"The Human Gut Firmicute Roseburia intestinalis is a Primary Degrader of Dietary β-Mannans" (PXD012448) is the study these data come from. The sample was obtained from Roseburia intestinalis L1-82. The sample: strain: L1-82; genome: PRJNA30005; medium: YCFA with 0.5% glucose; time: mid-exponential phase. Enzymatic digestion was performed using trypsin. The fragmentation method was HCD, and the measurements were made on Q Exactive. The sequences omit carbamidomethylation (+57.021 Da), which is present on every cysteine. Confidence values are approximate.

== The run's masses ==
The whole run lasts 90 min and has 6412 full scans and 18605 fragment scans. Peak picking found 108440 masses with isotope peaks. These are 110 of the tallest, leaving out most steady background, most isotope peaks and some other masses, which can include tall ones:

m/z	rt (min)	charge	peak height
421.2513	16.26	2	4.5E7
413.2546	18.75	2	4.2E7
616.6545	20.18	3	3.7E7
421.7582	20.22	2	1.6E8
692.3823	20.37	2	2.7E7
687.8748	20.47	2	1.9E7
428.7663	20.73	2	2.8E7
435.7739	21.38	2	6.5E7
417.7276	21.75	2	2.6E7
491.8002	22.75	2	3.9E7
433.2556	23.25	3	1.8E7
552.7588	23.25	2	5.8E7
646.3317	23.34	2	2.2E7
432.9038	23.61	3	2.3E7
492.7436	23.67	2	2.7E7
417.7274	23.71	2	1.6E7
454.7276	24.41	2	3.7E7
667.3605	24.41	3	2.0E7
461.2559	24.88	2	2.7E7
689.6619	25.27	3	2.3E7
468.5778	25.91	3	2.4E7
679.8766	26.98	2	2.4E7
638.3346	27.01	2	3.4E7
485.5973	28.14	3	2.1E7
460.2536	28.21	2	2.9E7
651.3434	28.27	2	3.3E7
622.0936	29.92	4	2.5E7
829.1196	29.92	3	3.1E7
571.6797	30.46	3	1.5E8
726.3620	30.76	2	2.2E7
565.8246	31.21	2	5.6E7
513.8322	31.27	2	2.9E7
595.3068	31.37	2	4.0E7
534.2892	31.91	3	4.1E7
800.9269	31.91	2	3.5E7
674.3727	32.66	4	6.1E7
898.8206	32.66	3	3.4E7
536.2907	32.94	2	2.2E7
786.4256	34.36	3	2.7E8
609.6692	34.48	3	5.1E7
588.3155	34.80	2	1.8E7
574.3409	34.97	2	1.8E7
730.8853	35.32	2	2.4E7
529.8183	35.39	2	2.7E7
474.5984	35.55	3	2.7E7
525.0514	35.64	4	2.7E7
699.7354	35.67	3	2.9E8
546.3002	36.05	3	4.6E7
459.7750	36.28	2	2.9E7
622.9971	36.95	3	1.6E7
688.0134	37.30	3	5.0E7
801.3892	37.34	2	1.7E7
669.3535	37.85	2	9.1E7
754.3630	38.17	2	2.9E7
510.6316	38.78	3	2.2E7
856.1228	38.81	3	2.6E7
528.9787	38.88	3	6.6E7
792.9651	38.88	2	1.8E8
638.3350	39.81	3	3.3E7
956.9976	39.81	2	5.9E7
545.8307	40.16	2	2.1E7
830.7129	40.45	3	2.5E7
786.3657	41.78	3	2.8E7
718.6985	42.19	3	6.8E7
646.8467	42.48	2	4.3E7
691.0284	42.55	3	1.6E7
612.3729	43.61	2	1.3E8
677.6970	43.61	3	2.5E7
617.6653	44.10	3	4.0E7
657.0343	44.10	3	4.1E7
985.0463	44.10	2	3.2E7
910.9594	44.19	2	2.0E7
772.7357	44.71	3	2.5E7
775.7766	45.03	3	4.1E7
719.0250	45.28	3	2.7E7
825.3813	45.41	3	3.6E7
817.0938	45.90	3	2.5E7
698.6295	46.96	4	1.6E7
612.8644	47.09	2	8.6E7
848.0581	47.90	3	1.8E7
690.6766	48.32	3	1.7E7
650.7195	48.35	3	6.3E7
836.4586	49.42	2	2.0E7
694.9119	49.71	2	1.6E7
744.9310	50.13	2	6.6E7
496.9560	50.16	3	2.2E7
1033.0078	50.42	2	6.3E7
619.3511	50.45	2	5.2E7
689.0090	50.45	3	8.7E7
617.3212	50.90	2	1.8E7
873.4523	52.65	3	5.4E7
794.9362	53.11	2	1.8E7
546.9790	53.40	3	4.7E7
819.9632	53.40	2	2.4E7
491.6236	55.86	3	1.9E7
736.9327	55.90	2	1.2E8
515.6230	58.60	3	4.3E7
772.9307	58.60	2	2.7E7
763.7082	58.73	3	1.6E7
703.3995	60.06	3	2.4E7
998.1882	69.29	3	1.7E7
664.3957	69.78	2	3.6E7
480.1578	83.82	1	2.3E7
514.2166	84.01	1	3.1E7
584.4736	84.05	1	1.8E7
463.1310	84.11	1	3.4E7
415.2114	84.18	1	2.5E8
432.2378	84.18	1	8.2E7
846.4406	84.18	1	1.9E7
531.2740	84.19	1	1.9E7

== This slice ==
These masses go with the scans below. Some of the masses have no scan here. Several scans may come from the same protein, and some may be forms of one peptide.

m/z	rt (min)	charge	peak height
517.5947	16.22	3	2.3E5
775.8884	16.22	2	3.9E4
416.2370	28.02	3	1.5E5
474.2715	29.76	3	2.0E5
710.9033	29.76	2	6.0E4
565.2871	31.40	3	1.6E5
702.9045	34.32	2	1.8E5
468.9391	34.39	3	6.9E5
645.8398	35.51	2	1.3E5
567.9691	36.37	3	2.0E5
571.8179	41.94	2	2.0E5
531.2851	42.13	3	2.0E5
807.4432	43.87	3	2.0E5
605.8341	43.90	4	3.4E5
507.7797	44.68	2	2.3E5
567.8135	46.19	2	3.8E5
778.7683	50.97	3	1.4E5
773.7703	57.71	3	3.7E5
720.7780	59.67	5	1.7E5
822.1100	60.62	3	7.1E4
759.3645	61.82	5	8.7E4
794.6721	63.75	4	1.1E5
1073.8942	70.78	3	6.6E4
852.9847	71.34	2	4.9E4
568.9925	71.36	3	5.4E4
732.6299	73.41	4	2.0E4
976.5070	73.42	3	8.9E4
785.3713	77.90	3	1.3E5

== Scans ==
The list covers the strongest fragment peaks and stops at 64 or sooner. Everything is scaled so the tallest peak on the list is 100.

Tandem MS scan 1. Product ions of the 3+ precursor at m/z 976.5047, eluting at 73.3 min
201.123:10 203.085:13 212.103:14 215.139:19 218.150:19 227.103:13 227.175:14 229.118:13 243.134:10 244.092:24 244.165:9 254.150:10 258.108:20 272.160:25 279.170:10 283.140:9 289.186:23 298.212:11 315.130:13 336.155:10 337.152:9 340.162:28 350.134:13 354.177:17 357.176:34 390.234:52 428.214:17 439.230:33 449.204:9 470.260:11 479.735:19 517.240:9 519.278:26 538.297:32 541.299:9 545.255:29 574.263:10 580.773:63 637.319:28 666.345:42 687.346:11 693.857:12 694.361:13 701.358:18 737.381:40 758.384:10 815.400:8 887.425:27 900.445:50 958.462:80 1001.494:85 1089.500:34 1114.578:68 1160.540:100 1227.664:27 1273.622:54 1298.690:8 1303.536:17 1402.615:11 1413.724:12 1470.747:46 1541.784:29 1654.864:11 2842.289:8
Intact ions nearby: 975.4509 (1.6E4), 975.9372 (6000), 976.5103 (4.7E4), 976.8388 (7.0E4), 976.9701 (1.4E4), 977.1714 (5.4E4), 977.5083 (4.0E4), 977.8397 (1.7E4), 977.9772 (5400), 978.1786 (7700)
ID: TTHVVYGEAMAILAGDALLTYAFETAAK [confident]
Protein: Farnesyl diphosphate synthase (RIL182_01733, C7GCD1)
What each peak is: y2-NH3 201.123 | int. AM 203.085 | int. LT 215.139 | y2 218.150 | int. IL 227.175 | int. AGD 244.092 | int. GEA 258.108 | y3-NH3 272.160 | y3 289.186 | int. AIL 298.212 | int. AGDA 315.130 | int. TYA 336.155 | b3 340.162 | int. YGE 350.134 | int. LAGD 357.176 | y4 390.234 | b4 439.230 | int. VYGE 449.204 | b9++ 479.735 | y5 519.278 | b5 538.297 | b10++ 545.255 | b11++ 580.773 | b12++ 637.319 | y6 666.345 | b13++ 693.857 | b13++ isotope 694.361 | b6 701.358 | y7 737.381 | b7 758.384 | b16++ 815.400 | b8 887.425 | y8 900.445 | b9 958.462 | y9 1001.494 | b10 1089.500 | y10 1114.578 | b11 1160.540 | y11 1227.664 | b12 1273.622 | y12 1298.690 | y13 1413.724 | y14 1470.747 | y15 1541.784 | y16 1654.864

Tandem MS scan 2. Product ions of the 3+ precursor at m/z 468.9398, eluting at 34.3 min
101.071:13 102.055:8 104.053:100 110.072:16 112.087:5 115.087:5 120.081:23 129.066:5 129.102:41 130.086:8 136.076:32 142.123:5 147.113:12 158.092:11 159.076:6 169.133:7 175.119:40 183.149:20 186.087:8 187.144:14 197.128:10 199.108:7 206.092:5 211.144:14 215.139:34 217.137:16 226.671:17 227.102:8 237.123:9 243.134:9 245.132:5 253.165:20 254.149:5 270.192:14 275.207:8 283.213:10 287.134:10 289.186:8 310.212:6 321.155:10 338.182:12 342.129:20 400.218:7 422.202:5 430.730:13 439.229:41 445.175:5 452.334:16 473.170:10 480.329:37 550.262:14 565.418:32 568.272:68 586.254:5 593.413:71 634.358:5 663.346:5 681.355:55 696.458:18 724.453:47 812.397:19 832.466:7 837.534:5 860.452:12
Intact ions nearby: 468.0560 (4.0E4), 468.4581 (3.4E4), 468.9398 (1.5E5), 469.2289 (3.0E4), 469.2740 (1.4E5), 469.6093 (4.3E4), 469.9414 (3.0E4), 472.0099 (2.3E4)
ID: LRPILMLETYR [confident]
Protein: Farnesyl diphosphate synthase (RIL182_01733, C7GCD1)
What each peak is: immonium E 102.055 | immonium M 104.053 | immonium R-NH3 112.087 | immonium Y 136.076 | y1-NH3 158.092 | y1 175.119 | int. PI-CO 183.149 | int. PI 211.144 | int. LE-CO 215.139 | int. LM-CO 217.137 | int. LE 243.134 | int. LM 245.132 | b2-NH3 253.165 | b2 270.192 | y2-NH3 321.155 | y2 338.182 | y3-NH3 422.202 | y3 439.229 | a4 452.334 | b4 480.329 | y4-H2O 550.262 | a5 565.418 | y4 568.272 | b5 593.413 | y5-H2O 663.346 | y5 681.355 | a6 696.458 | b6 724.453 | y6 812.397 | b7 837.534

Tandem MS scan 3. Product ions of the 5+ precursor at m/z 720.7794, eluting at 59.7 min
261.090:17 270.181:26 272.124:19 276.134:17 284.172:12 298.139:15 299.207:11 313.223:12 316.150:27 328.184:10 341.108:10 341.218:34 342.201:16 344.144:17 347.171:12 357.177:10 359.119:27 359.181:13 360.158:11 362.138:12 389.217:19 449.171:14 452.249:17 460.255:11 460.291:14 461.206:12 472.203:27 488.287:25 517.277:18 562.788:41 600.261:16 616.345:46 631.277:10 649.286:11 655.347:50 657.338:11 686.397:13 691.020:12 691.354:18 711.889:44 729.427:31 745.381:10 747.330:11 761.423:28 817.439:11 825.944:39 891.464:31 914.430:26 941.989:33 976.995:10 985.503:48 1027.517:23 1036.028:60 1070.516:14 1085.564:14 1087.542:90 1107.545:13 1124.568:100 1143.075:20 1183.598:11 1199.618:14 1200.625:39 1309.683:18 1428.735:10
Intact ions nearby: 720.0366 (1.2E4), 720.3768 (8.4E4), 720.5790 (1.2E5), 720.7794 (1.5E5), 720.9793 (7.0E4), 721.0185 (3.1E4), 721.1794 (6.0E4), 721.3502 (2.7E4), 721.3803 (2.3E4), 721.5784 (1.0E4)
ID: VGLAFQIQDDILDVTSTMEVLGKPIGSDEKNHK at M+2 [confident]
Protein: Farnesyl diphosphate synthase (RIL182_01733, C7GCD1)
What each peak is: int. ME 261.090 | b3 270.181 | int. FQ 276.134 | y2 284.172 | int. DVT-H2O 298.139 | int. LGK 299.207 | a4 313.223 | int. DVT 316.150 | int. LDV 328.184 | b4 341.218 | int. DIL 342.201 | int. DDI 344.144 | int. AFQ 347.171 | int. IQD 357.177 | int. QDD 359.119 | int. MEV 360.158 | int. TME 362.138 | int. FQI 389.217 | int. STME 449.171 | int. LAFQ 460.255 | a5 460.291 | int. TMEV 461.206 | int. IQDD 472.203 | b5 488.287 | int. FQIQ 517.277 | y10++ 562.788 | b6 616.345 | y5 655.347 | y18+++ 657.338 | y19+++ 691.020 | y19+++ isotope 691.354 | y13++ 711.889 | b7 729.427 | y14++ 761.423 | y15++ 825.944 | y16++ 891.464 | y8 914.430 | y17++ 941.989 | y18-NH3++ 976.995 | y18++ 985.503 | y9 1027.517 | y19++ 1036.028 | b10-NH3 1070.516 | y20++ 1085.564 | b10 1087.542 | y10-NH3 1107.545 | y10 1124.568 | y21++ 1143.075 | b11-NH3 1183.598 | y22++ 1199.618 | b11 1200.625 | y12 1309.683 | b13 1428.735

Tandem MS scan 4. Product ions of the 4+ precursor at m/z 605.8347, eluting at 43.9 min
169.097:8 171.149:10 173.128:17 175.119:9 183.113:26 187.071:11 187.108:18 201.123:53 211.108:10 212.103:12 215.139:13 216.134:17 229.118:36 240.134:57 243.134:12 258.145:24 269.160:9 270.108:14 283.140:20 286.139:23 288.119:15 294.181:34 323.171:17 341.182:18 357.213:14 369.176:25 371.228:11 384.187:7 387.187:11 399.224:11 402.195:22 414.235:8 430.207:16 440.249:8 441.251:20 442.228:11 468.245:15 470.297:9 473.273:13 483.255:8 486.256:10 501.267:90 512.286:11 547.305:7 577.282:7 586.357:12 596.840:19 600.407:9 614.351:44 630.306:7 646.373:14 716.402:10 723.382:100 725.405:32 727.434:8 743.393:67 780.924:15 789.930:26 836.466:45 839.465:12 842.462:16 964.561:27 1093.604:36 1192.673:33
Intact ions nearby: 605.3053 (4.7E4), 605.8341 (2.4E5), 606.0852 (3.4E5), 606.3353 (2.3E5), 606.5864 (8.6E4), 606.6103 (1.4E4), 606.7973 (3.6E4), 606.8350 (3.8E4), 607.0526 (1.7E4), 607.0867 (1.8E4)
ID: SKADVIEVEGTVVEKLPNAFFK [confident]
Protein: Translation initiation factor IF-1 (infA, C7GCY0)
What each peak is: int. TV-CO 173.128 | int. TV-H2O 183.113 | int. AD 187.071 | int. TV 201.123 | int. EV-H2O 211.108 | int. PN 212.103 | int. IE-CO 215.139 | b2 216.134 | int. EV 229.118 | int. EK-H2O 240.134 | int. IE 243.134 | int. EK 258.145 | b3-H2O 269.160 | int. EGT-H2O 270.108 | int. PNA 283.140 | int. ADV 286.139 | int. EGT 288.119 | y2 294.181 | int. VEK 357.213 | int. EKL 371.228 | b4-H2O 384.187 | int. VEGT 387.187 | int. ADVI 399.224 | b4 402.195 | int. KADV 414.235 | int. PNAF 430.207 | y3 441.251 | int. VEKL 470.297 | a5 473.273 | b5-H2O 483.255 | b9++ 486.256 | b5 501.267 | y4 512.286 | y9++ 547.305 | a6 586.357 | y10++ 596.840 | b6 614.351 | y11++ 646.373 | y13-H2O++ 716.402 | y6 723.382 | y13++ 725.405 | b7 743.393 | y14-H2O++ 780.924 | y14++ 789.930 | y7 836.466 | y15++ 839.465 | b8 842.462 | y8 964.561 | y9 1093.604 | y10 1192.673

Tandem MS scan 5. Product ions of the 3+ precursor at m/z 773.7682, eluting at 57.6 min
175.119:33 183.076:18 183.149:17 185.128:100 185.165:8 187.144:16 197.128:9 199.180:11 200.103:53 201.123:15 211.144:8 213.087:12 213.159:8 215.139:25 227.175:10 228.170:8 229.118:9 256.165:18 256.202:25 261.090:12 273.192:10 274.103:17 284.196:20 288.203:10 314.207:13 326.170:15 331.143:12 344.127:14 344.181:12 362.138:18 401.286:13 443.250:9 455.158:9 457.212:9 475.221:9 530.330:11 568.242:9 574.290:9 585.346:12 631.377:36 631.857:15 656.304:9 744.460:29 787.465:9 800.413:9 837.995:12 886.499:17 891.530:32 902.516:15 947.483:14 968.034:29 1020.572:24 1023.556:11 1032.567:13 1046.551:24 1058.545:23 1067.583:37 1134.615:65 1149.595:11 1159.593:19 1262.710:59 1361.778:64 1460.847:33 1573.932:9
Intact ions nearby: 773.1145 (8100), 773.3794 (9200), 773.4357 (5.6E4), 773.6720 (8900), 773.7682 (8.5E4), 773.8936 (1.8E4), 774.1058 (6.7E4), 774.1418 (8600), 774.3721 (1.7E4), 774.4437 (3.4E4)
ID: AIAQMETLVVKNEFLTELLR at M+1 [confident]
Protein: Farnesyl diphosphate synthase (RIL182_01733, C7GCD1)
What each peak is: y1 175.119 | b2 185.128 | int. LV-CO 185.165 | int. TL-CO 187.144 | int. TL-H2O 197.128 | int. LL-CO 199.180 | int. AQ 200.103 | int. LV 213.159 | int. TL 215.139 | int. LL 227.175 | a3 228.170 | b3 256.165 | int. ME 261.090 | y2 288.203 | int. TLV 314.207 | int. ETL-H2O 326.170 | int. AQM 331.143 | int. MET-H2O 344.127 | int. ETL 344.181 | int. MET 362.138 | y3 401.286 | int. ETLV 443.250 | int. METL 475.221 | y4 530.330 | y5 631.377 | y10++ 631.857 | y6 744.460 | y13++ 787.465 | y14++ 837.995 | y7 891.530 | y15++ 902.516 | y16++ 968.034 | y8 1020.572 | y17-NH3++ 1023.556 | y18++ 1067.583 | y9 1134.615 | y10 1262.710 | y11 1361.778 | y12 1460.847 | y13 1573.932

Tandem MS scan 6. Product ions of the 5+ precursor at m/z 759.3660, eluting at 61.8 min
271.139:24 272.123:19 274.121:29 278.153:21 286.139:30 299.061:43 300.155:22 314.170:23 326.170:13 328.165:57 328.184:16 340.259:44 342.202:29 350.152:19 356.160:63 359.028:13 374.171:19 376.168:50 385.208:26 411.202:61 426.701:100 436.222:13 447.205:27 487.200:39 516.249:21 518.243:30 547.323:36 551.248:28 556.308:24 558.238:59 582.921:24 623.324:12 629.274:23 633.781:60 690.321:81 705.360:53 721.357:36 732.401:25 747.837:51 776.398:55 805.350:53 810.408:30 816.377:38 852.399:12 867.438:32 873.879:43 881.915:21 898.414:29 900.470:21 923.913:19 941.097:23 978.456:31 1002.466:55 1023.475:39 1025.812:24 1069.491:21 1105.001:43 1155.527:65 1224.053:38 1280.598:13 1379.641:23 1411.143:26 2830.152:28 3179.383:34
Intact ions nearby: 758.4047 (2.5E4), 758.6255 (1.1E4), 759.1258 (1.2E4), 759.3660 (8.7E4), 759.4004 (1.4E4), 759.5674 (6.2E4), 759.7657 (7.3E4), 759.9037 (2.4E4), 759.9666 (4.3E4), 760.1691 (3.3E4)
ID: VIEPFMAAIEMIHTYSLVHDDLPAMDNDEYRR at M+1 [confident]
Protein: Farnesyl diphosphate synthase (RIL182_01733, C7GCD1)
What each peak is: int. MAA 274.121 | int. AIE 314.170 | int. DLP 326.170 | b3 342.202 | int. FMA 350.152 | int. EPF-H2O 356.160 | int. EPF 374.171 | int. PFM 376.168 | int. AAIE 385.208 | y6++ 426.701 | int. PFMA 447.205 | int. PFMAA 518.243 | y14+++ 582.921 | y4 623.324 | y10++ 633.781 | y11++ 690.321 | y12++ 747.837 | y13++ 805.350 | y20+++ 816.377 | y6 852.399 | y14++ 873.879 | y24+++ 978.456 | y17++ 1023.475 | y26+++ 1025.812 | y27+++ 1069.491 | y18++ 1105.001 | y19++ 1155.527 | y20++ 1224.053 | y21++ 1280.598 | y11 1379.641

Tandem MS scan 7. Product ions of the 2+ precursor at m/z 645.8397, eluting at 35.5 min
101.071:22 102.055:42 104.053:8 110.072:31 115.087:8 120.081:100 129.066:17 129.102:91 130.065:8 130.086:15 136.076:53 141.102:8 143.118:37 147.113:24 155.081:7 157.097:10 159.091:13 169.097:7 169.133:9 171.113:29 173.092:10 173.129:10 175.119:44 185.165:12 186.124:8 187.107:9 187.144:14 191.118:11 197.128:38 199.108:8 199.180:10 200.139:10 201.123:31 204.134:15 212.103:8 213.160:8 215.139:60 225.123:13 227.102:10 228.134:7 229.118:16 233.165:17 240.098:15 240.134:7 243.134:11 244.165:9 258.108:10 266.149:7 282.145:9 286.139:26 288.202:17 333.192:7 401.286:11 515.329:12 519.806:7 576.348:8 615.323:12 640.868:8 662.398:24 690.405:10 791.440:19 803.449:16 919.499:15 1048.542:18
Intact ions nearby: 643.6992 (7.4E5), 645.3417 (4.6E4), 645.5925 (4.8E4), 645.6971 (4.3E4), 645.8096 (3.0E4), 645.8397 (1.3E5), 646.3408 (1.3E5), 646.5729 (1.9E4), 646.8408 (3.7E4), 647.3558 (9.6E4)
ID: EIEQEFNIIR [confident]
Protein: Uncharacterized protein (ROSINTL182_08867, C7GG07)
What each peak is: immonium Q 101.071 | a1 102.055 | immonium F 120.081 | y1 175.119 | a2 215.139 | b2-H2O 225.123 | b2 243.134 | y2 288.202 | y3 401.286 | y4 515.329 | y5 662.398 | y6 791.440 | y7 919.499 | y8 1048.542

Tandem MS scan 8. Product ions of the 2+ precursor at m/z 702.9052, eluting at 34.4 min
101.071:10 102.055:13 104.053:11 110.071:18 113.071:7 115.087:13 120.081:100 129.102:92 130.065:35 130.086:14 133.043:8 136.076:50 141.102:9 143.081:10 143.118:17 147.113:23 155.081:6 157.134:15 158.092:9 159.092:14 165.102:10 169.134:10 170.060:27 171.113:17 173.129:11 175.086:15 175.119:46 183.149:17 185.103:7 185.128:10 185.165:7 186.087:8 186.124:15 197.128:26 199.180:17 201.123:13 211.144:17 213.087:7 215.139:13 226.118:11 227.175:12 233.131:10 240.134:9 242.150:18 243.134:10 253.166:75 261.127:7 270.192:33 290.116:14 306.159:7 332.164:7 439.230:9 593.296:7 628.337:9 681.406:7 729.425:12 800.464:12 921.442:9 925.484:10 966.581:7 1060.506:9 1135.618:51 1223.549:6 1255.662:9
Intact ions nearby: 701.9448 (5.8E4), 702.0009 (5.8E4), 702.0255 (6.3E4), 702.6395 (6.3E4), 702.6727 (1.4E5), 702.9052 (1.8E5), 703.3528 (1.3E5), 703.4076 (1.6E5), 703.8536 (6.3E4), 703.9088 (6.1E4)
Same neutral mass as scan 2, at another charge and at about the same time. Shared peaks include scan 2's b2, y1 and y3.
ID: LRPILMLETYR [fairly confident]
Protein: Farnesyl diphosphate synthase (RIL182_01733, C7GCD1)
What each peak is: immonium E 102.055 | immonium M 104.053 | immonium Y 136.076 | y1-NH3 158.092 | y1 175.119 | b2-NH3 253.166 | b2 270.192 | y3 439.230 | y7 925.484 | b8 966.581 | y9 1135.618
Looks chimeric with: AAM[+15.9949]LAIM[+15.9949]NPDDKAGLEAALR [z=3] - b2 143.081 | b3 290.116 | y7 729.425 | y8 800.464 | y12 1255.662

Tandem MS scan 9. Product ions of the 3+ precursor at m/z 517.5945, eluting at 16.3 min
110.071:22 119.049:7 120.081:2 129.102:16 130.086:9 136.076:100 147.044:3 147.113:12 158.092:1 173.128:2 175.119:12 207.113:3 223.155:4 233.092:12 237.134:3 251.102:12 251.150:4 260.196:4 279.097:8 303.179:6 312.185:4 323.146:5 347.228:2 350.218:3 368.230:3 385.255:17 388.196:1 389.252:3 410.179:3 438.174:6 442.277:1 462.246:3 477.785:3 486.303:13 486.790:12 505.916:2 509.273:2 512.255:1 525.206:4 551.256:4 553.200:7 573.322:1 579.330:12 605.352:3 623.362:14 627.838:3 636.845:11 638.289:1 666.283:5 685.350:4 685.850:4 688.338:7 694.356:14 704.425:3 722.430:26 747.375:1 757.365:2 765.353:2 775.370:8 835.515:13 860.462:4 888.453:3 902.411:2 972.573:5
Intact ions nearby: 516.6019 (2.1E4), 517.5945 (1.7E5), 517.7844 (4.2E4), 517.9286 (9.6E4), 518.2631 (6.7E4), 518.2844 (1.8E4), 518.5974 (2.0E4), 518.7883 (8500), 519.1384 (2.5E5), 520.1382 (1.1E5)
ID: YDDGQHIVHTPLR [confident]
Protein: Uncharacterized protein (ROSINTL182_08867, C7GG07)
What each peak is: immonium H 110.071 | immonium Y 136.076 | y1-NH3 158.092 | y1 175.119 | int. HI-CO 223.155 | int. VH 237.134 | a2 251.102 | int. HI 251.150 | b2 279.097 | y5-H2O++ 303.179 | y5++ 312.185 | int. GQH 323.146 | int. HIV 350.218 | y3-NH3 368.230 | y3 385.255 | int. DGQH 438.174 | y8-H2O++ 477.785 | y4 486.303 | y8++ 486.790 | y10++ 579.330 | y5-H2O 605.352 | y5 623.362 | y11-H2O++ 627.838 | y11++ 636.845 | y12-H2O++ 685.350 | y12-NH3++ 685.850 | y12++ 694.356 | y6-H2O 704.425 | y6 722.430 | y7 835.515 | y8 972.573

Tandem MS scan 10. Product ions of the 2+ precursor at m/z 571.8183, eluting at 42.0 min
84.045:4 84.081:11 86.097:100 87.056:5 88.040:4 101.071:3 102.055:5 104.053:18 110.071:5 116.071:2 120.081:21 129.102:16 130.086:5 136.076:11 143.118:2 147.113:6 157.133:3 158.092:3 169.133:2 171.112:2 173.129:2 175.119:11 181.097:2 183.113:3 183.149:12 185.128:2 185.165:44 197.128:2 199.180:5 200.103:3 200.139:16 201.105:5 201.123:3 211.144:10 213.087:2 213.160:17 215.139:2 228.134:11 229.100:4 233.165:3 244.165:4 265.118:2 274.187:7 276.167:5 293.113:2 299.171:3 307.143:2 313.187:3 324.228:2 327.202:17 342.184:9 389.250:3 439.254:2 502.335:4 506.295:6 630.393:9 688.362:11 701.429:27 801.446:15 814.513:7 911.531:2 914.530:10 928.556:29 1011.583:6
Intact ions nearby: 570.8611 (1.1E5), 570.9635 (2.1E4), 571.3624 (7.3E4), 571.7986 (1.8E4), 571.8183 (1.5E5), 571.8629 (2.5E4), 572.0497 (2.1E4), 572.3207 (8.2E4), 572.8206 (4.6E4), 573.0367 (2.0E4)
ID: MPLLDGIEVR [confident]
Protein: Uncharacterized protein (ROSINTL182_08867, C7GG07)
What each peak is: immonium E-H2O 84.045 | immonium L/I 86.097 | immonium D 88.040 | immonium E 102.055 | immonium M 104.053 | y1-NH3 158.092 | y1 175.119 | a2 201.105 | b2 229.100 | y2 274.187 | int. PLL 324.228 | b3 342.184 | int. PLLD 439.254 | y9++ 506.295 | y6 688.362 | y7 801.446 | y8 914.530 | y9 1011.583
Looks chimeric with: VINIAQIITR [z=2] - b2 213.160 | y2 276.167 | b3 327.202 | y3 389.250 | y4 502.335 | y5 630.393 | y6 701.429 | y7 814.513 | y8 928.556

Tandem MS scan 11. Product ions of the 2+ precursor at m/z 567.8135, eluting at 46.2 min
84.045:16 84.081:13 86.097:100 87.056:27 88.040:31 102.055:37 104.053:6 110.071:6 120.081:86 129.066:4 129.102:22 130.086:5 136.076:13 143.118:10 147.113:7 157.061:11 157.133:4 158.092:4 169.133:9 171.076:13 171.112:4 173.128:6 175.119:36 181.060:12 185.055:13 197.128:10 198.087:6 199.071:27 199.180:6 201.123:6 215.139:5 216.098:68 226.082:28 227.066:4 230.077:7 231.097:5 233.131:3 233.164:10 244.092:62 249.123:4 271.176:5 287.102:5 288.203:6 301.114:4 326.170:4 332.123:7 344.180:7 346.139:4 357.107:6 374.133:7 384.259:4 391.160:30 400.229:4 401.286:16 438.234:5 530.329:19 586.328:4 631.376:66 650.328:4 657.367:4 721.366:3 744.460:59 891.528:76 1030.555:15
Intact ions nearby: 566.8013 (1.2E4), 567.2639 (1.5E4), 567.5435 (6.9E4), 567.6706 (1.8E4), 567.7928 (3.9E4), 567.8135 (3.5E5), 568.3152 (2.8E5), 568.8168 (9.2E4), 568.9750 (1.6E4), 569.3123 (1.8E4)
ID: NEFLTELLR [confident]
Protein: Farnesyl diphosphate synthase (RIL182_01733, C7GCD1)
What each peak is: immonium E-H2O 84.045 | immonium L/I 86.097 | a1 87.056 | immonium E 102.055 | immonium F 120.081 | y1-NH3 158.092 | y1 175.119 | int. LT-H2O 197.128 | int. LT 215.139 | a2 216.098 | b2-H2O 226.082 | b2-NH3 227.066 | int. TE 231.097 | b2 244.092 | y2-NH3 271.176 | y2 288.203 | int. LTE-H2O 326.170 | int. LTE 344.180 | b3-NH3 374.133 | y3-NH3 384.259 | b3 391.160 | y3 401.286 | y4 530.329 | y5 631.376 | y6 744.460 | y7 891.528

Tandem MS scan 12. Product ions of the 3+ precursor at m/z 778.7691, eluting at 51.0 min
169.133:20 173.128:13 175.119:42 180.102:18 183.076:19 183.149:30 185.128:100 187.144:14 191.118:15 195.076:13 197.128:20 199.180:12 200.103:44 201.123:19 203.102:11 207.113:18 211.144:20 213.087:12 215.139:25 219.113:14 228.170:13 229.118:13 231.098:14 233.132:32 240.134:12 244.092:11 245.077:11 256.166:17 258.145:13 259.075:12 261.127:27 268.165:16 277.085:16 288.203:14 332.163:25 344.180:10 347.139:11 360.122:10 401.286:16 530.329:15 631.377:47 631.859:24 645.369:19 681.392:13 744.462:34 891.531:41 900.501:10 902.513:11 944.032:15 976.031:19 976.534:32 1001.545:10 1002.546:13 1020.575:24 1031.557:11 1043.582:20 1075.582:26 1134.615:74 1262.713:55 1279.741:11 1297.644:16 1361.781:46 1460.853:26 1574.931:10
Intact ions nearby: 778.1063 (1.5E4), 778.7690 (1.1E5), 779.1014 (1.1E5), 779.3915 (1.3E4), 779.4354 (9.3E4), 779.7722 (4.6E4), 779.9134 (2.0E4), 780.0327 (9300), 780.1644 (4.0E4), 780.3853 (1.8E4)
Compared with scan 11, this peptide measures about 1199.67 Da heavier. Shared peaks include that scan's y1, y2, y3, y4, y5, y6 and y7.
ID: AIAQM[+15.9949]ETLVVKNEFLTELLR [confident]
Protein: Farnesyl diphosphate synthase (RIL182_01733, C7GCD1)
What each peak is: y1 175.119 | b2 185.128 | int. TL-CO 187.144 | int. TL-H2O 197.128 | int. AQ 200.103 | int. ET-CO 203.102 | int. ET-H2O 213.087 | int. TL 215.139 | a3 228.170 | int. ET 231.098 | int. NE 244.092 | b3 256.166 | int. M[+15.9949]E-H2O 259.075 | int. M[+15.9949]E 277.085 | y2 288.203 | int. ETL 344.180 | int. AQM[+15.9949] 347.139 | y3 401.286 | y4 530.329 | y5 631.377 | y10++ 631.859 | y11++ 681.392 | y6 744.462 | y7 891.531 | y15++ 902.513 | y16-CH4SO++ 944.032 | y16++ 976.031 | y16++ isotope 976.534 | y8 1020.575 | y17-NH3++ 1031.557 | y18-CH4SO++ 1043.582 | y18++ 1075.582 | y9 1134.615 | y10 1262.713 | y11 1361.781 | y12 1460.853

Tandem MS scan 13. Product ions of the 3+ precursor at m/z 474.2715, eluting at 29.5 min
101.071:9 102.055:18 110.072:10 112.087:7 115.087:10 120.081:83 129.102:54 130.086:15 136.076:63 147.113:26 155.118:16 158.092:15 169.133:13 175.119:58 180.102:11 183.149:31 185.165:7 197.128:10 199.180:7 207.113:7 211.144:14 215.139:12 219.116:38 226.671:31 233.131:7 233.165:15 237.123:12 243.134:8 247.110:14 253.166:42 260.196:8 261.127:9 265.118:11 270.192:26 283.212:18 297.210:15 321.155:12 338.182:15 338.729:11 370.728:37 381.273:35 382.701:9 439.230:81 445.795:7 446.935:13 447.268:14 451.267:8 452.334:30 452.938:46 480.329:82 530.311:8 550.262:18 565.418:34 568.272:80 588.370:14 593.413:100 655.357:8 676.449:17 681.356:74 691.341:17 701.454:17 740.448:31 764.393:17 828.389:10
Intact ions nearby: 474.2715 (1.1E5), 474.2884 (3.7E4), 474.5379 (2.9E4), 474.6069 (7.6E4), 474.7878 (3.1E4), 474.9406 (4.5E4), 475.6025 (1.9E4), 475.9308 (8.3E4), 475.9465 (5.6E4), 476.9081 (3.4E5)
Against scan 2, this peptide measures about 16.00 Da heavier. Recurring here: that scan's b2, b4, b5, y1, y2, y3, y4 and y5. Shifted by that mass: that scan's b6 to 740.448, y6 to 828.389.
ID: LRPILM[+15.9949]LETYR [confident]
Protein: Farnesyl diphosphate synthase (RIL182_01733, C7GCD1)
What each peak is: immonium E 102.055 | immonium R-NH3 112.087 | immonium Y 136.076 | y1-NH3 158.092 | y1 175.119 | int. PI-CO 183.149 | int. PI 211.144 | int. LE-CO 215.139 | int. LM[+15.9949]-CO 233.131 | int. TY-CO 237.123 | int. LE 243.134 | int. TY-H2O 247.110 | b2-NH3 253.166 | int. LM[+15.9949] 261.127 | int. TY 265.118 | b2 270.192 | b5++ 297.210 | y2-NH3 321.155 | y2 338.182 | b6++ 370.728 | y3 439.230 | a4 452.334 | prec-CH4SO+++ 452.938 | b4 480.329 | y4-H2O 550.262 | a5 565.418 | y4 568.272 | b5 593.413 | b6-CH4SO 676.449 | y5 681.356 | b6 740.448 | y6-CH4SO 764.393 | y6 828.389

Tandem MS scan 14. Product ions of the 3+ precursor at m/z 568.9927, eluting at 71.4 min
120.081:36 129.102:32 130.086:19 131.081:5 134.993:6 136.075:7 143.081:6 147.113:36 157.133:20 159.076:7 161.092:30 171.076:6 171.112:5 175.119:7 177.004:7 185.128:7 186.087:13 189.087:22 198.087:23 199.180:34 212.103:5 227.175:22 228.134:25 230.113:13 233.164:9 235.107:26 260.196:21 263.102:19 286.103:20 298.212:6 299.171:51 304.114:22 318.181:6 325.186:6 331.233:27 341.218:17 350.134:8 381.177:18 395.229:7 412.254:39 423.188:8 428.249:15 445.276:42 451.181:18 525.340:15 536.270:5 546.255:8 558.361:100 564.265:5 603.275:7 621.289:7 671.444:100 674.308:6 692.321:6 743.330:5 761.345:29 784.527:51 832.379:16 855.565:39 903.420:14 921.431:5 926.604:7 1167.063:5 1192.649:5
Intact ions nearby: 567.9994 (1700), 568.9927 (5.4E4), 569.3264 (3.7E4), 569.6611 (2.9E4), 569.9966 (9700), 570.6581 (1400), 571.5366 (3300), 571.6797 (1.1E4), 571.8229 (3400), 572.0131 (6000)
ID: TSDFLGASAALLLNALK [confident]
Protein: Uncharacterized protein (ROSINTL182_05329, C7G620)
What each peak is: immonium F 120.081 | y1-H2O 129.102 | y1-NH3 130.086 | int. AS-CO 131.081 | int. AA 143.081 | y1 147.113 | int. AL-CO 157.133 | int. AS 159.076 | a2 161.092 | b2-H2O 171.076 | int. LG 171.112 | int. AL 185.128 | int. NA 186.087 | b2 189.087 | int. LL-CO 199.180 | int. ASA-H2O 212.103 | int. LL 227.175 | int. LN 228.134 | int. ASA 230.113 | int. DF-CO 235.107 | y2 260.196 | int. DF 263.102 | b3-H2O 286.103 | int. ALL 298.212 | int. LNA 299.171 | b3 304.114 | int. FLG 318.181 | y3 331.233 | int. LLN 341.218 | int. SDF 350.134 | int. LLNA 412.254 | a4 423.188 | y4-NH3 428.249 | y4 445.276 | b4 451.181 | a5 536.270 | b5-H2O 546.255 | y5 558.361 | b5 564.265 | b6-H2O 603.275 | b6 621.289 | y6 671.444 | b7-H2O 674.308 | b7 692.321 | b8-H2O 761.345 | y7 784.527 | b9-H2O 832.379 | y8 855.565 | b10-H2O 903.420 | b10 921.431 | y9 926.604

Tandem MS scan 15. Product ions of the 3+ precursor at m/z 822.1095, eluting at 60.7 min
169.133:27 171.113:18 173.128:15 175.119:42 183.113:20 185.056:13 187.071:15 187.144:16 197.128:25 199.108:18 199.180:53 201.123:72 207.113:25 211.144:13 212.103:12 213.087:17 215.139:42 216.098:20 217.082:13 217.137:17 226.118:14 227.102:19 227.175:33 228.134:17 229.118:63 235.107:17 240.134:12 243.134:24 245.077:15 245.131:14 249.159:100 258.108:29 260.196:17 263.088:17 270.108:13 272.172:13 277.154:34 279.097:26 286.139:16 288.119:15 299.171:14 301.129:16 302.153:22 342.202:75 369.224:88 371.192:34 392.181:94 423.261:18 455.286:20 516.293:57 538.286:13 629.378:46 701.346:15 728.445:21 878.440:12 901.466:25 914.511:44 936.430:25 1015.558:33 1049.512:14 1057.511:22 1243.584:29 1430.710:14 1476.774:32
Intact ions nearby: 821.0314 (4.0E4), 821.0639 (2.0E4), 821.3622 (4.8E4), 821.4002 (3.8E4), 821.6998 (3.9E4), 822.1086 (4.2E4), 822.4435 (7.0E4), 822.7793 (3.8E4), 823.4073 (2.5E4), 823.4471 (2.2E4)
ID: IYDILEQIGYNKLSIYDYLK [fairly confident]
Protein: Uncharacterized protein (ROSINTL182_08867, C7GG07)
What each peak is: a2 249.159 | y2 260.196 | b2 277.154 | b3 392.181 | y3 423.261 | y4 538.286 | y5 701.346 | y7 901.466 | y12 1476.774

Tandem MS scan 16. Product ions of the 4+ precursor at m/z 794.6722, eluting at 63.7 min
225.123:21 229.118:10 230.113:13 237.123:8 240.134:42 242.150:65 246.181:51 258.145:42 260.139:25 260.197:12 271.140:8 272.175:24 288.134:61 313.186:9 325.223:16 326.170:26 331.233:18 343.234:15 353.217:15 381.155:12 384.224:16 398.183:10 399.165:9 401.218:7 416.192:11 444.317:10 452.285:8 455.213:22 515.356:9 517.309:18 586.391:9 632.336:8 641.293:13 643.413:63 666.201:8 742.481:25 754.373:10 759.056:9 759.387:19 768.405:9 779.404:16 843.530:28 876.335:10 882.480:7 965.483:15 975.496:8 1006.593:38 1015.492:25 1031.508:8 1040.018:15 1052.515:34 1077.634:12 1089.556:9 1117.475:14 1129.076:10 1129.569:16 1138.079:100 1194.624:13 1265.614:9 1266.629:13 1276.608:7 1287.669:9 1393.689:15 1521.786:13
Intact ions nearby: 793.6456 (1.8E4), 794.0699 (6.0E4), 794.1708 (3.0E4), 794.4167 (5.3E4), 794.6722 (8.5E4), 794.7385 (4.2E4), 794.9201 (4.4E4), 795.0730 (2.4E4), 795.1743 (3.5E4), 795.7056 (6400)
ID: IGSIQTWIPVEEWLKQNVSWFDRDVK at M+2 [confident]
Protein: Uncharacterized protein (ROSINTL182_08867, C7GG07)
What each peak is: b3-H2O 240.134 | y2 246.181 | b3 258.145 | int. PVE 326.170 | b4-H2O 353.217 | int. QTW-H2O 398.183 | int. TWI 401.218 | int. QTW 416.192 | int. PVEE 455.213 | y4 517.309 | y5 632.336 | int. PVEEW 641.293 | int. PVEEWL 754.373 | y18+++ 759.056 | y18+++ isotope 759.387 | b7-H2O 768.405 | y6 779.404 | y7 965.483 | y15++ 975.496 | y16-NH3++ 1031.508 | y16++ 1040.018 | y8 1052.515 | y17++ 1089.556 | y18-H2O++ 1129.076 | y18-NH3++ 1129.569 | y18++ 1138.079 | y19++ 1194.624 | y20++ 1287.669 | y11 1393.689 | y12 1521.786

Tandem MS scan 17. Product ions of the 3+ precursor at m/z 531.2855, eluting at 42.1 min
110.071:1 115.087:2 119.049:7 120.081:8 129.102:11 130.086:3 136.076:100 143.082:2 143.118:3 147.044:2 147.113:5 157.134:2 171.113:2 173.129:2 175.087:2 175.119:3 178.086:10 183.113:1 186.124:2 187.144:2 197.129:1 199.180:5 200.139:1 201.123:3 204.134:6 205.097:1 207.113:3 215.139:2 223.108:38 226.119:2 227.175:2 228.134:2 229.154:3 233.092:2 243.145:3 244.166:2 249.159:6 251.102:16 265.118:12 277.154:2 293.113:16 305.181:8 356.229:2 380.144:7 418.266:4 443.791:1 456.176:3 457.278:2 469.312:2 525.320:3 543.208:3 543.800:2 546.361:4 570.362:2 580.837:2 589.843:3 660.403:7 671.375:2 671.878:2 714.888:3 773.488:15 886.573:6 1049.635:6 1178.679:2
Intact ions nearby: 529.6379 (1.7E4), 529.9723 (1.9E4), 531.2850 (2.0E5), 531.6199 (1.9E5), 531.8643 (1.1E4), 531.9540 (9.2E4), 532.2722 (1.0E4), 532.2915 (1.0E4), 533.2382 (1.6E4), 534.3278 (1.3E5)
ID: YSYEYILNKLTGK [confident]
Protein: Uncharacterized protein (ROSINTL182_08867, C7GG07)
What each peak is: y1-H2O 129.102 | y1-NH3 130.086 | immonium Y 136.076 | y1 147.113 | y2-H2O 186.124 | int. LT-CO 187.144 | int. LT-H2O 197.129 | int. IL-CO 199.180 | int. LN-CO 200.139 | y4-NH3++ 201.123 | y2 204.134 | int. LT 215.139 | a2 223.108 | int. IL 227.175 | int. LN 228.134 | b2-H2O 233.092 | int. NK 243.145 | int. YI-CO 249.159 | b2 251.102 | int. YE-CO 265.118 | int. YI 277.154 | int. YE 293.113 | y3 305.181 | int. LNK 356.229 | int. SYE 380.144 | y4 418.266 | y8++ 443.791 | int. YEY 456.176 | int. NKLT 457.278 | int. ILNK 469.312 | y9++ 525.320 | b4 543.208 | y5 546.361 | y10-H2O++ 580.837 | y10++ 589.843 | y6 660.403 | y11++ 671.375 | y11++ isotope 671.878 | y12++ 714.888 | y7 773.488 | y8 886.573 | y9 1049.635 | y10 1178.679

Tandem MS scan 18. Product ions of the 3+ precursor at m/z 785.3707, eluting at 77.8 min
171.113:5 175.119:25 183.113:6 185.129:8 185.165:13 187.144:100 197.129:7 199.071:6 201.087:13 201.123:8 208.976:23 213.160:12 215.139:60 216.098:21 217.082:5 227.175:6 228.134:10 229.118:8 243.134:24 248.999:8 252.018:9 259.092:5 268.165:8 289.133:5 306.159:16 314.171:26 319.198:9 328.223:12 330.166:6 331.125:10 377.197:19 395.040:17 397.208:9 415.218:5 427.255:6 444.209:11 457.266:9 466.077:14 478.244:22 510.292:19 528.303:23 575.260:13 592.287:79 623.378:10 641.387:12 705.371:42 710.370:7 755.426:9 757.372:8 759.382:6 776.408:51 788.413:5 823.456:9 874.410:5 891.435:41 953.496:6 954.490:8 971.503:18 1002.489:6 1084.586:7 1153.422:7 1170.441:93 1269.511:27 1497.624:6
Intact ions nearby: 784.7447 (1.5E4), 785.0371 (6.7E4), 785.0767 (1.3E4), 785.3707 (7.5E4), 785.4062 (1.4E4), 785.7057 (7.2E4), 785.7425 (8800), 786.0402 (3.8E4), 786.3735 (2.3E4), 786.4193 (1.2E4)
ID: unidentified

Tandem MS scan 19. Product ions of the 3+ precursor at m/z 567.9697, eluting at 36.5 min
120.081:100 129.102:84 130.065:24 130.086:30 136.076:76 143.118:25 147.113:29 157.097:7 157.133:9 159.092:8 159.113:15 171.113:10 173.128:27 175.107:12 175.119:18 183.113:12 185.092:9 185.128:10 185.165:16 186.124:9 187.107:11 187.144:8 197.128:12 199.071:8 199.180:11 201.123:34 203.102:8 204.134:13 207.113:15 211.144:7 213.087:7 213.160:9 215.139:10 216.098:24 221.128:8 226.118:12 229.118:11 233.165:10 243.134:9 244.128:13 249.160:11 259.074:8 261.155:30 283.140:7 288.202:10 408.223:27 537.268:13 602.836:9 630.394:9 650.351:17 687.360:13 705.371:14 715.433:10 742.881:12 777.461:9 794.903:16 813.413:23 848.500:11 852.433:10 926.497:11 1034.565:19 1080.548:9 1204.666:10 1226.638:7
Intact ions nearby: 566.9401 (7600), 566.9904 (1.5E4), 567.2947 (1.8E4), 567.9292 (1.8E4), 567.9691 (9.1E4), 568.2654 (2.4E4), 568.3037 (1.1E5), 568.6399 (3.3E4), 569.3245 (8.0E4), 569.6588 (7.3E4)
ID: ISQFGDKLYLEFGGK [confident]
Protein: Uncharacterized protein (ROSINTL182_05329, C7G620)
What each peak is: immonium F 120.081 | y1-H2O 129.102 | y1-NH3 130.086 | immonium Y 136.076 | y1 147.113 | a2 173.128 | b2-H2O 183.113 | y2-H2O 186.124 | y2-NH3 187.107 | b2 201.123 | y2 204.134 | int. LE-CO 215.139 | int. SQ 216.098 | int. LE 243.134 | y3-NH3 244.128 | y3 261.155 | y4 408.223 | y5 537.268 | y6 650.351 | y12++ 687.360 | y13-NH3++ 742.881 | y14++ 794.903 | y7 813.413 | y8 926.497 | y11 1226.638

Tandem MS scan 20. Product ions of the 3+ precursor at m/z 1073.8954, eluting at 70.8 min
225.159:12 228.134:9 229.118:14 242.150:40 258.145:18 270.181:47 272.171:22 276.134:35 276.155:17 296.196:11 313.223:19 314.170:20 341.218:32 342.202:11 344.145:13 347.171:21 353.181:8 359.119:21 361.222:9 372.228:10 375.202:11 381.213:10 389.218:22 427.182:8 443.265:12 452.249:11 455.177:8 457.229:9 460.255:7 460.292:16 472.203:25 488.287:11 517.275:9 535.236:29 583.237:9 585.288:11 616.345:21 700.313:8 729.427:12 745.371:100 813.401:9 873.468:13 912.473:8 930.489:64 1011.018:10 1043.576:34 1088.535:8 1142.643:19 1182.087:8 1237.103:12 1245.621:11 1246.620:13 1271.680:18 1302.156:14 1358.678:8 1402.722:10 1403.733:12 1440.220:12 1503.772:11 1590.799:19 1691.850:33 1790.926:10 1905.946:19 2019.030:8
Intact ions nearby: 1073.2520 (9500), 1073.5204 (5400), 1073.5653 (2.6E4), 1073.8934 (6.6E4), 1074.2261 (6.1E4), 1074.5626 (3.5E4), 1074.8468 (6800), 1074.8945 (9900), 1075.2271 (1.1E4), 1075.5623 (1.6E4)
ID: VGLAFQIQDDILDVTSTMEVLGKPIGSDEK at M+1 [confident]
Protein: Farnesyl diphosphate synthase (RIL182_01733, C7GCD1)
What each peak is: int. DI 229.118 | int. QI 242.150 | y2-H2O 258.145 | b3 270.181 | int. FQ 276.134 | y2 276.155 | a4 313.223 | b4 341.218 | int. DIL 342.202 | int. DDI 344.145 | int. AFQ 347.171 | int. QDD 359.119 | int. FQI 389.218 | int. DDIL 457.229 | int. LAFQ 460.255 | a5 460.292 | int. IQDD 472.203 | b5 488.287 | int. FQIQ 517.275 | y5 535.236 | b6 616.345 | b7 729.427 | y7 745.371 | y8 873.468 | y9-H2O 912.473 | y9 930.489 | y10 1043.576 | y11 1142.643 | y23-NH3++ 1237.103 | y23++ 1245.621 | y12 1271.680 | y24++ 1302.156 | y13 1402.722 | y13 isotope 1403.733 | y14 1503.772 | y15 1590.799 | y16 1691.850 | y17 1790.926 | y18 1905.946 | y19 2019.030

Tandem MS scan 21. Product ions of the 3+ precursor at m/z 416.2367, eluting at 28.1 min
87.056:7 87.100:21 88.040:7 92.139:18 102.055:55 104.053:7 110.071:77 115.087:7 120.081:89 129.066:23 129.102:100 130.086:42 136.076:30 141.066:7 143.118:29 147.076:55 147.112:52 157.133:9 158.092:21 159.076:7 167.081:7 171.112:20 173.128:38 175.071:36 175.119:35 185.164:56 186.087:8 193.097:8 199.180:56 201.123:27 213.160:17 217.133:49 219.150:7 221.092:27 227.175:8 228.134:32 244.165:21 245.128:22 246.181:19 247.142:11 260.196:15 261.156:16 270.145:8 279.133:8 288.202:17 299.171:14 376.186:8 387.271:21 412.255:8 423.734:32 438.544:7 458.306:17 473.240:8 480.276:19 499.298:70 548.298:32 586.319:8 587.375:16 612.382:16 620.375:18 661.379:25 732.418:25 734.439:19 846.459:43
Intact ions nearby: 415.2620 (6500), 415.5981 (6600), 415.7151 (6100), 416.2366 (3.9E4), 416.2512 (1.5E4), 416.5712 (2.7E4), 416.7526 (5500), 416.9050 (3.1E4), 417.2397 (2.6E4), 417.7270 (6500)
ID: SSLINALMNRK [confident]
Protein: Probable GTP-binding protein EngB (engB_1, A0AAQ2UAI0)
What each peak is: immonium N 87.056 | immonium M 104.053 | y1-H2O 129.102 | y1-NH3 130.086 | a2 147.076 | y1 147.112 | b2 175.071 | b3-H2O 270.145 | int. INA 299.171 | int. LINA 412.255 | y7++ 423.734 | y8++ 480.276 | y4 548.298 | b6 586.319 | y5 661.379 | y6 732.418 | y7 846.459

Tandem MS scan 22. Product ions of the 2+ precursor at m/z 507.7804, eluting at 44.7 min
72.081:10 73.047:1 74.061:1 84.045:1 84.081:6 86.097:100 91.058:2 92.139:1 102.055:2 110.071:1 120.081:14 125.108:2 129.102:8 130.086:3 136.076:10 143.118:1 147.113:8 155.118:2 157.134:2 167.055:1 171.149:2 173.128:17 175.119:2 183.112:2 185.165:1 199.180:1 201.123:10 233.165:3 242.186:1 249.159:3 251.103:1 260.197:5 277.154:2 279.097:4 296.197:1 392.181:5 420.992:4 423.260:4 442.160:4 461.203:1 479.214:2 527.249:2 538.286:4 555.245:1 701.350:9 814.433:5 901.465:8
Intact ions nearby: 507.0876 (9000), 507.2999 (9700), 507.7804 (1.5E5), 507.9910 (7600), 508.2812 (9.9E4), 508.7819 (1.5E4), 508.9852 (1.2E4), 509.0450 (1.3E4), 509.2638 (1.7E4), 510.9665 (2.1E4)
Relative to scan 15, the neutral mass is about 1449.76 Da lighter. The peaks in common include scan 15's y2, y3, y4, y5 and y7.
ID: LSIYDYLK [confident]
Protein: Uncharacterized protein (ROSINTL182_08867, C7GG07)
What each peak is: immonium K-NH3 84.081 | immonium L/I 86.097 | y1-H2O 129.102 | y1-NH3 130.086 | immonium Y 136.076 | y1 147.113 | a2 173.128 | b2-H2O 183.112 | b2 201.123 | y2-H2O 242.186 | int. IY-CO 249.159 | int. YD-CO 251.103 | y2 260.197 | int. IY 277.154 | int. YD 279.097 | b3-H2O 296.197 | int. IYD 392.181 | y3 423.260 | int. YDY 442.160 | int. SIYD 479.214 | y4 538.286 | int. IYDY 555.245 | y5 701.350 | y6 814.433 | y7 901.465

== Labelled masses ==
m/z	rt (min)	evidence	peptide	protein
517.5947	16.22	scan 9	YDDGQHIVHTPLR	Uncharacterized protein (C7GG07)
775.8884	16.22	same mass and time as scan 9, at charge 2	YDDGQHIVHTPLR	Uncharacterized protein (C7GG07)
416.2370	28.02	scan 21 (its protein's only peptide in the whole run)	SSLINALMNRK	Probable GTP-binding protein EngB (A0AAQ2UAI0) (rests on one peptide)
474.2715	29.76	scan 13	LRPILM[+15.9949]LETYR	Farnesyl diphosphate synthase (C7GCD1)
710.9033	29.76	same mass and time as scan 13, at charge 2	LRPILM[+15.9949]LETYR	Farnesyl diphosphate synthase (C7GCD1)
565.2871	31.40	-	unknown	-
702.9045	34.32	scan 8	LRPILMLETYR	Farnesyl diphosphate synthase (C7GCD1)
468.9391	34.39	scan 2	LRPILMLETYR	Farnesyl diphosphate synthase (C7GCD1)
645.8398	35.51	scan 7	EIEQEFNIIR	Uncharacterized protein (C7GG07)
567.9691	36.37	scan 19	ISQFGDKLYLEFGGK	Uncharacterized protein (C7G620)
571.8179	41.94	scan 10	MPLLDGIEVR	Uncharacterized protein (C7GG07)
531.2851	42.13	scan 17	YSYEYILNKLTGK	Uncharacterized protein (C7GG07)
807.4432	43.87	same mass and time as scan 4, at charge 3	SKADVIEVEGTVVEKLPNAFFK	infA
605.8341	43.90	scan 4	SKADVIEVEGTVVEKLPNAFFK	infA
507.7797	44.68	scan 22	LSIYDYLK	Uncharacterized protein (C7GG07)
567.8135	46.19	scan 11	NEFLTELLR	Farnesyl diphosphate synthase (C7GCD1)
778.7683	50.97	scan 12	AIAQM[+15.9949]ETLVVKNEFLTELLR	Farnesyl diphosphate synthase (C7GCD1)
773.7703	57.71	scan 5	AIAQMETLVVKNEFLTELLR at M+1	Farnesyl diphosphate synthase (C7GCD1)
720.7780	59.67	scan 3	VGLAFQIQDDILDVTSTMEVLGKPIGSDEKNHK at M+2	Farnesyl diphosphate synthase (C7GCD1)
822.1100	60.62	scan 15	IYDILEQIGYNKLSIYDYLK	Uncharacterized protein (C7GG07)
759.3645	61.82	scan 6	VIEPFMAAIEMIHTYSLVHDDLPAMDNDEYRR at M+1	Farnesyl diphosphate synthase (C7GCD1)
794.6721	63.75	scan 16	IGSIQTWIPVEEWLKQNVSWFDRDVK at M+2	Uncharacterized protein (C7GG07)
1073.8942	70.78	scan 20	VGLAFQIQDDILDVTSTMEVLGKPIGSDEK at M+1	Farnesyl diphosphate synthase (C7GCD1)
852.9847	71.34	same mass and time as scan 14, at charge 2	TSDFLGASAALLLNALK	Uncharacterized protein (C7G620)
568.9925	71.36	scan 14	TSDFLGASAALLLNALK	Uncharacterized protein (C7G620)
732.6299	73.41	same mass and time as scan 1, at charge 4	TTHVVYGEAMAILAGDALLTYAFETAAK	Farnesyl diphosphate synthase (C7GCD1)
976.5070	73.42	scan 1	TTHVVYGEAMAILAGDALLTYAFETAAK	Farnesyl diphosphate synthase (C7GCD1)
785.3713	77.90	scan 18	unknown	-

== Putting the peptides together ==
- Scans 1, 2, 3, 5, 6, 8, 11, 12, 13 and 20: 7 peptides of Farnesyl diphosphate synthase (RIL182_01733, C7GCD1). These scans cover residues 47-57, 65-96, 100-127, 215-247 and 270-289 of its 296 residues.
- Scans 7, 9, 10, 15, 16, 17 and 22: 7 peptides of Uncharacterized protein (ROSINTL182_08867, C7GG07). These scans cover residues 36-45, 90-138, 147-159 and 200-219 of its 283 residues.
- Scans 14 and 19: 2 peptides of Uncharacterized protein (ROSINTL182_05329, C7G620). These scans cover residues 26-40 and 378-394 of its 496 residues.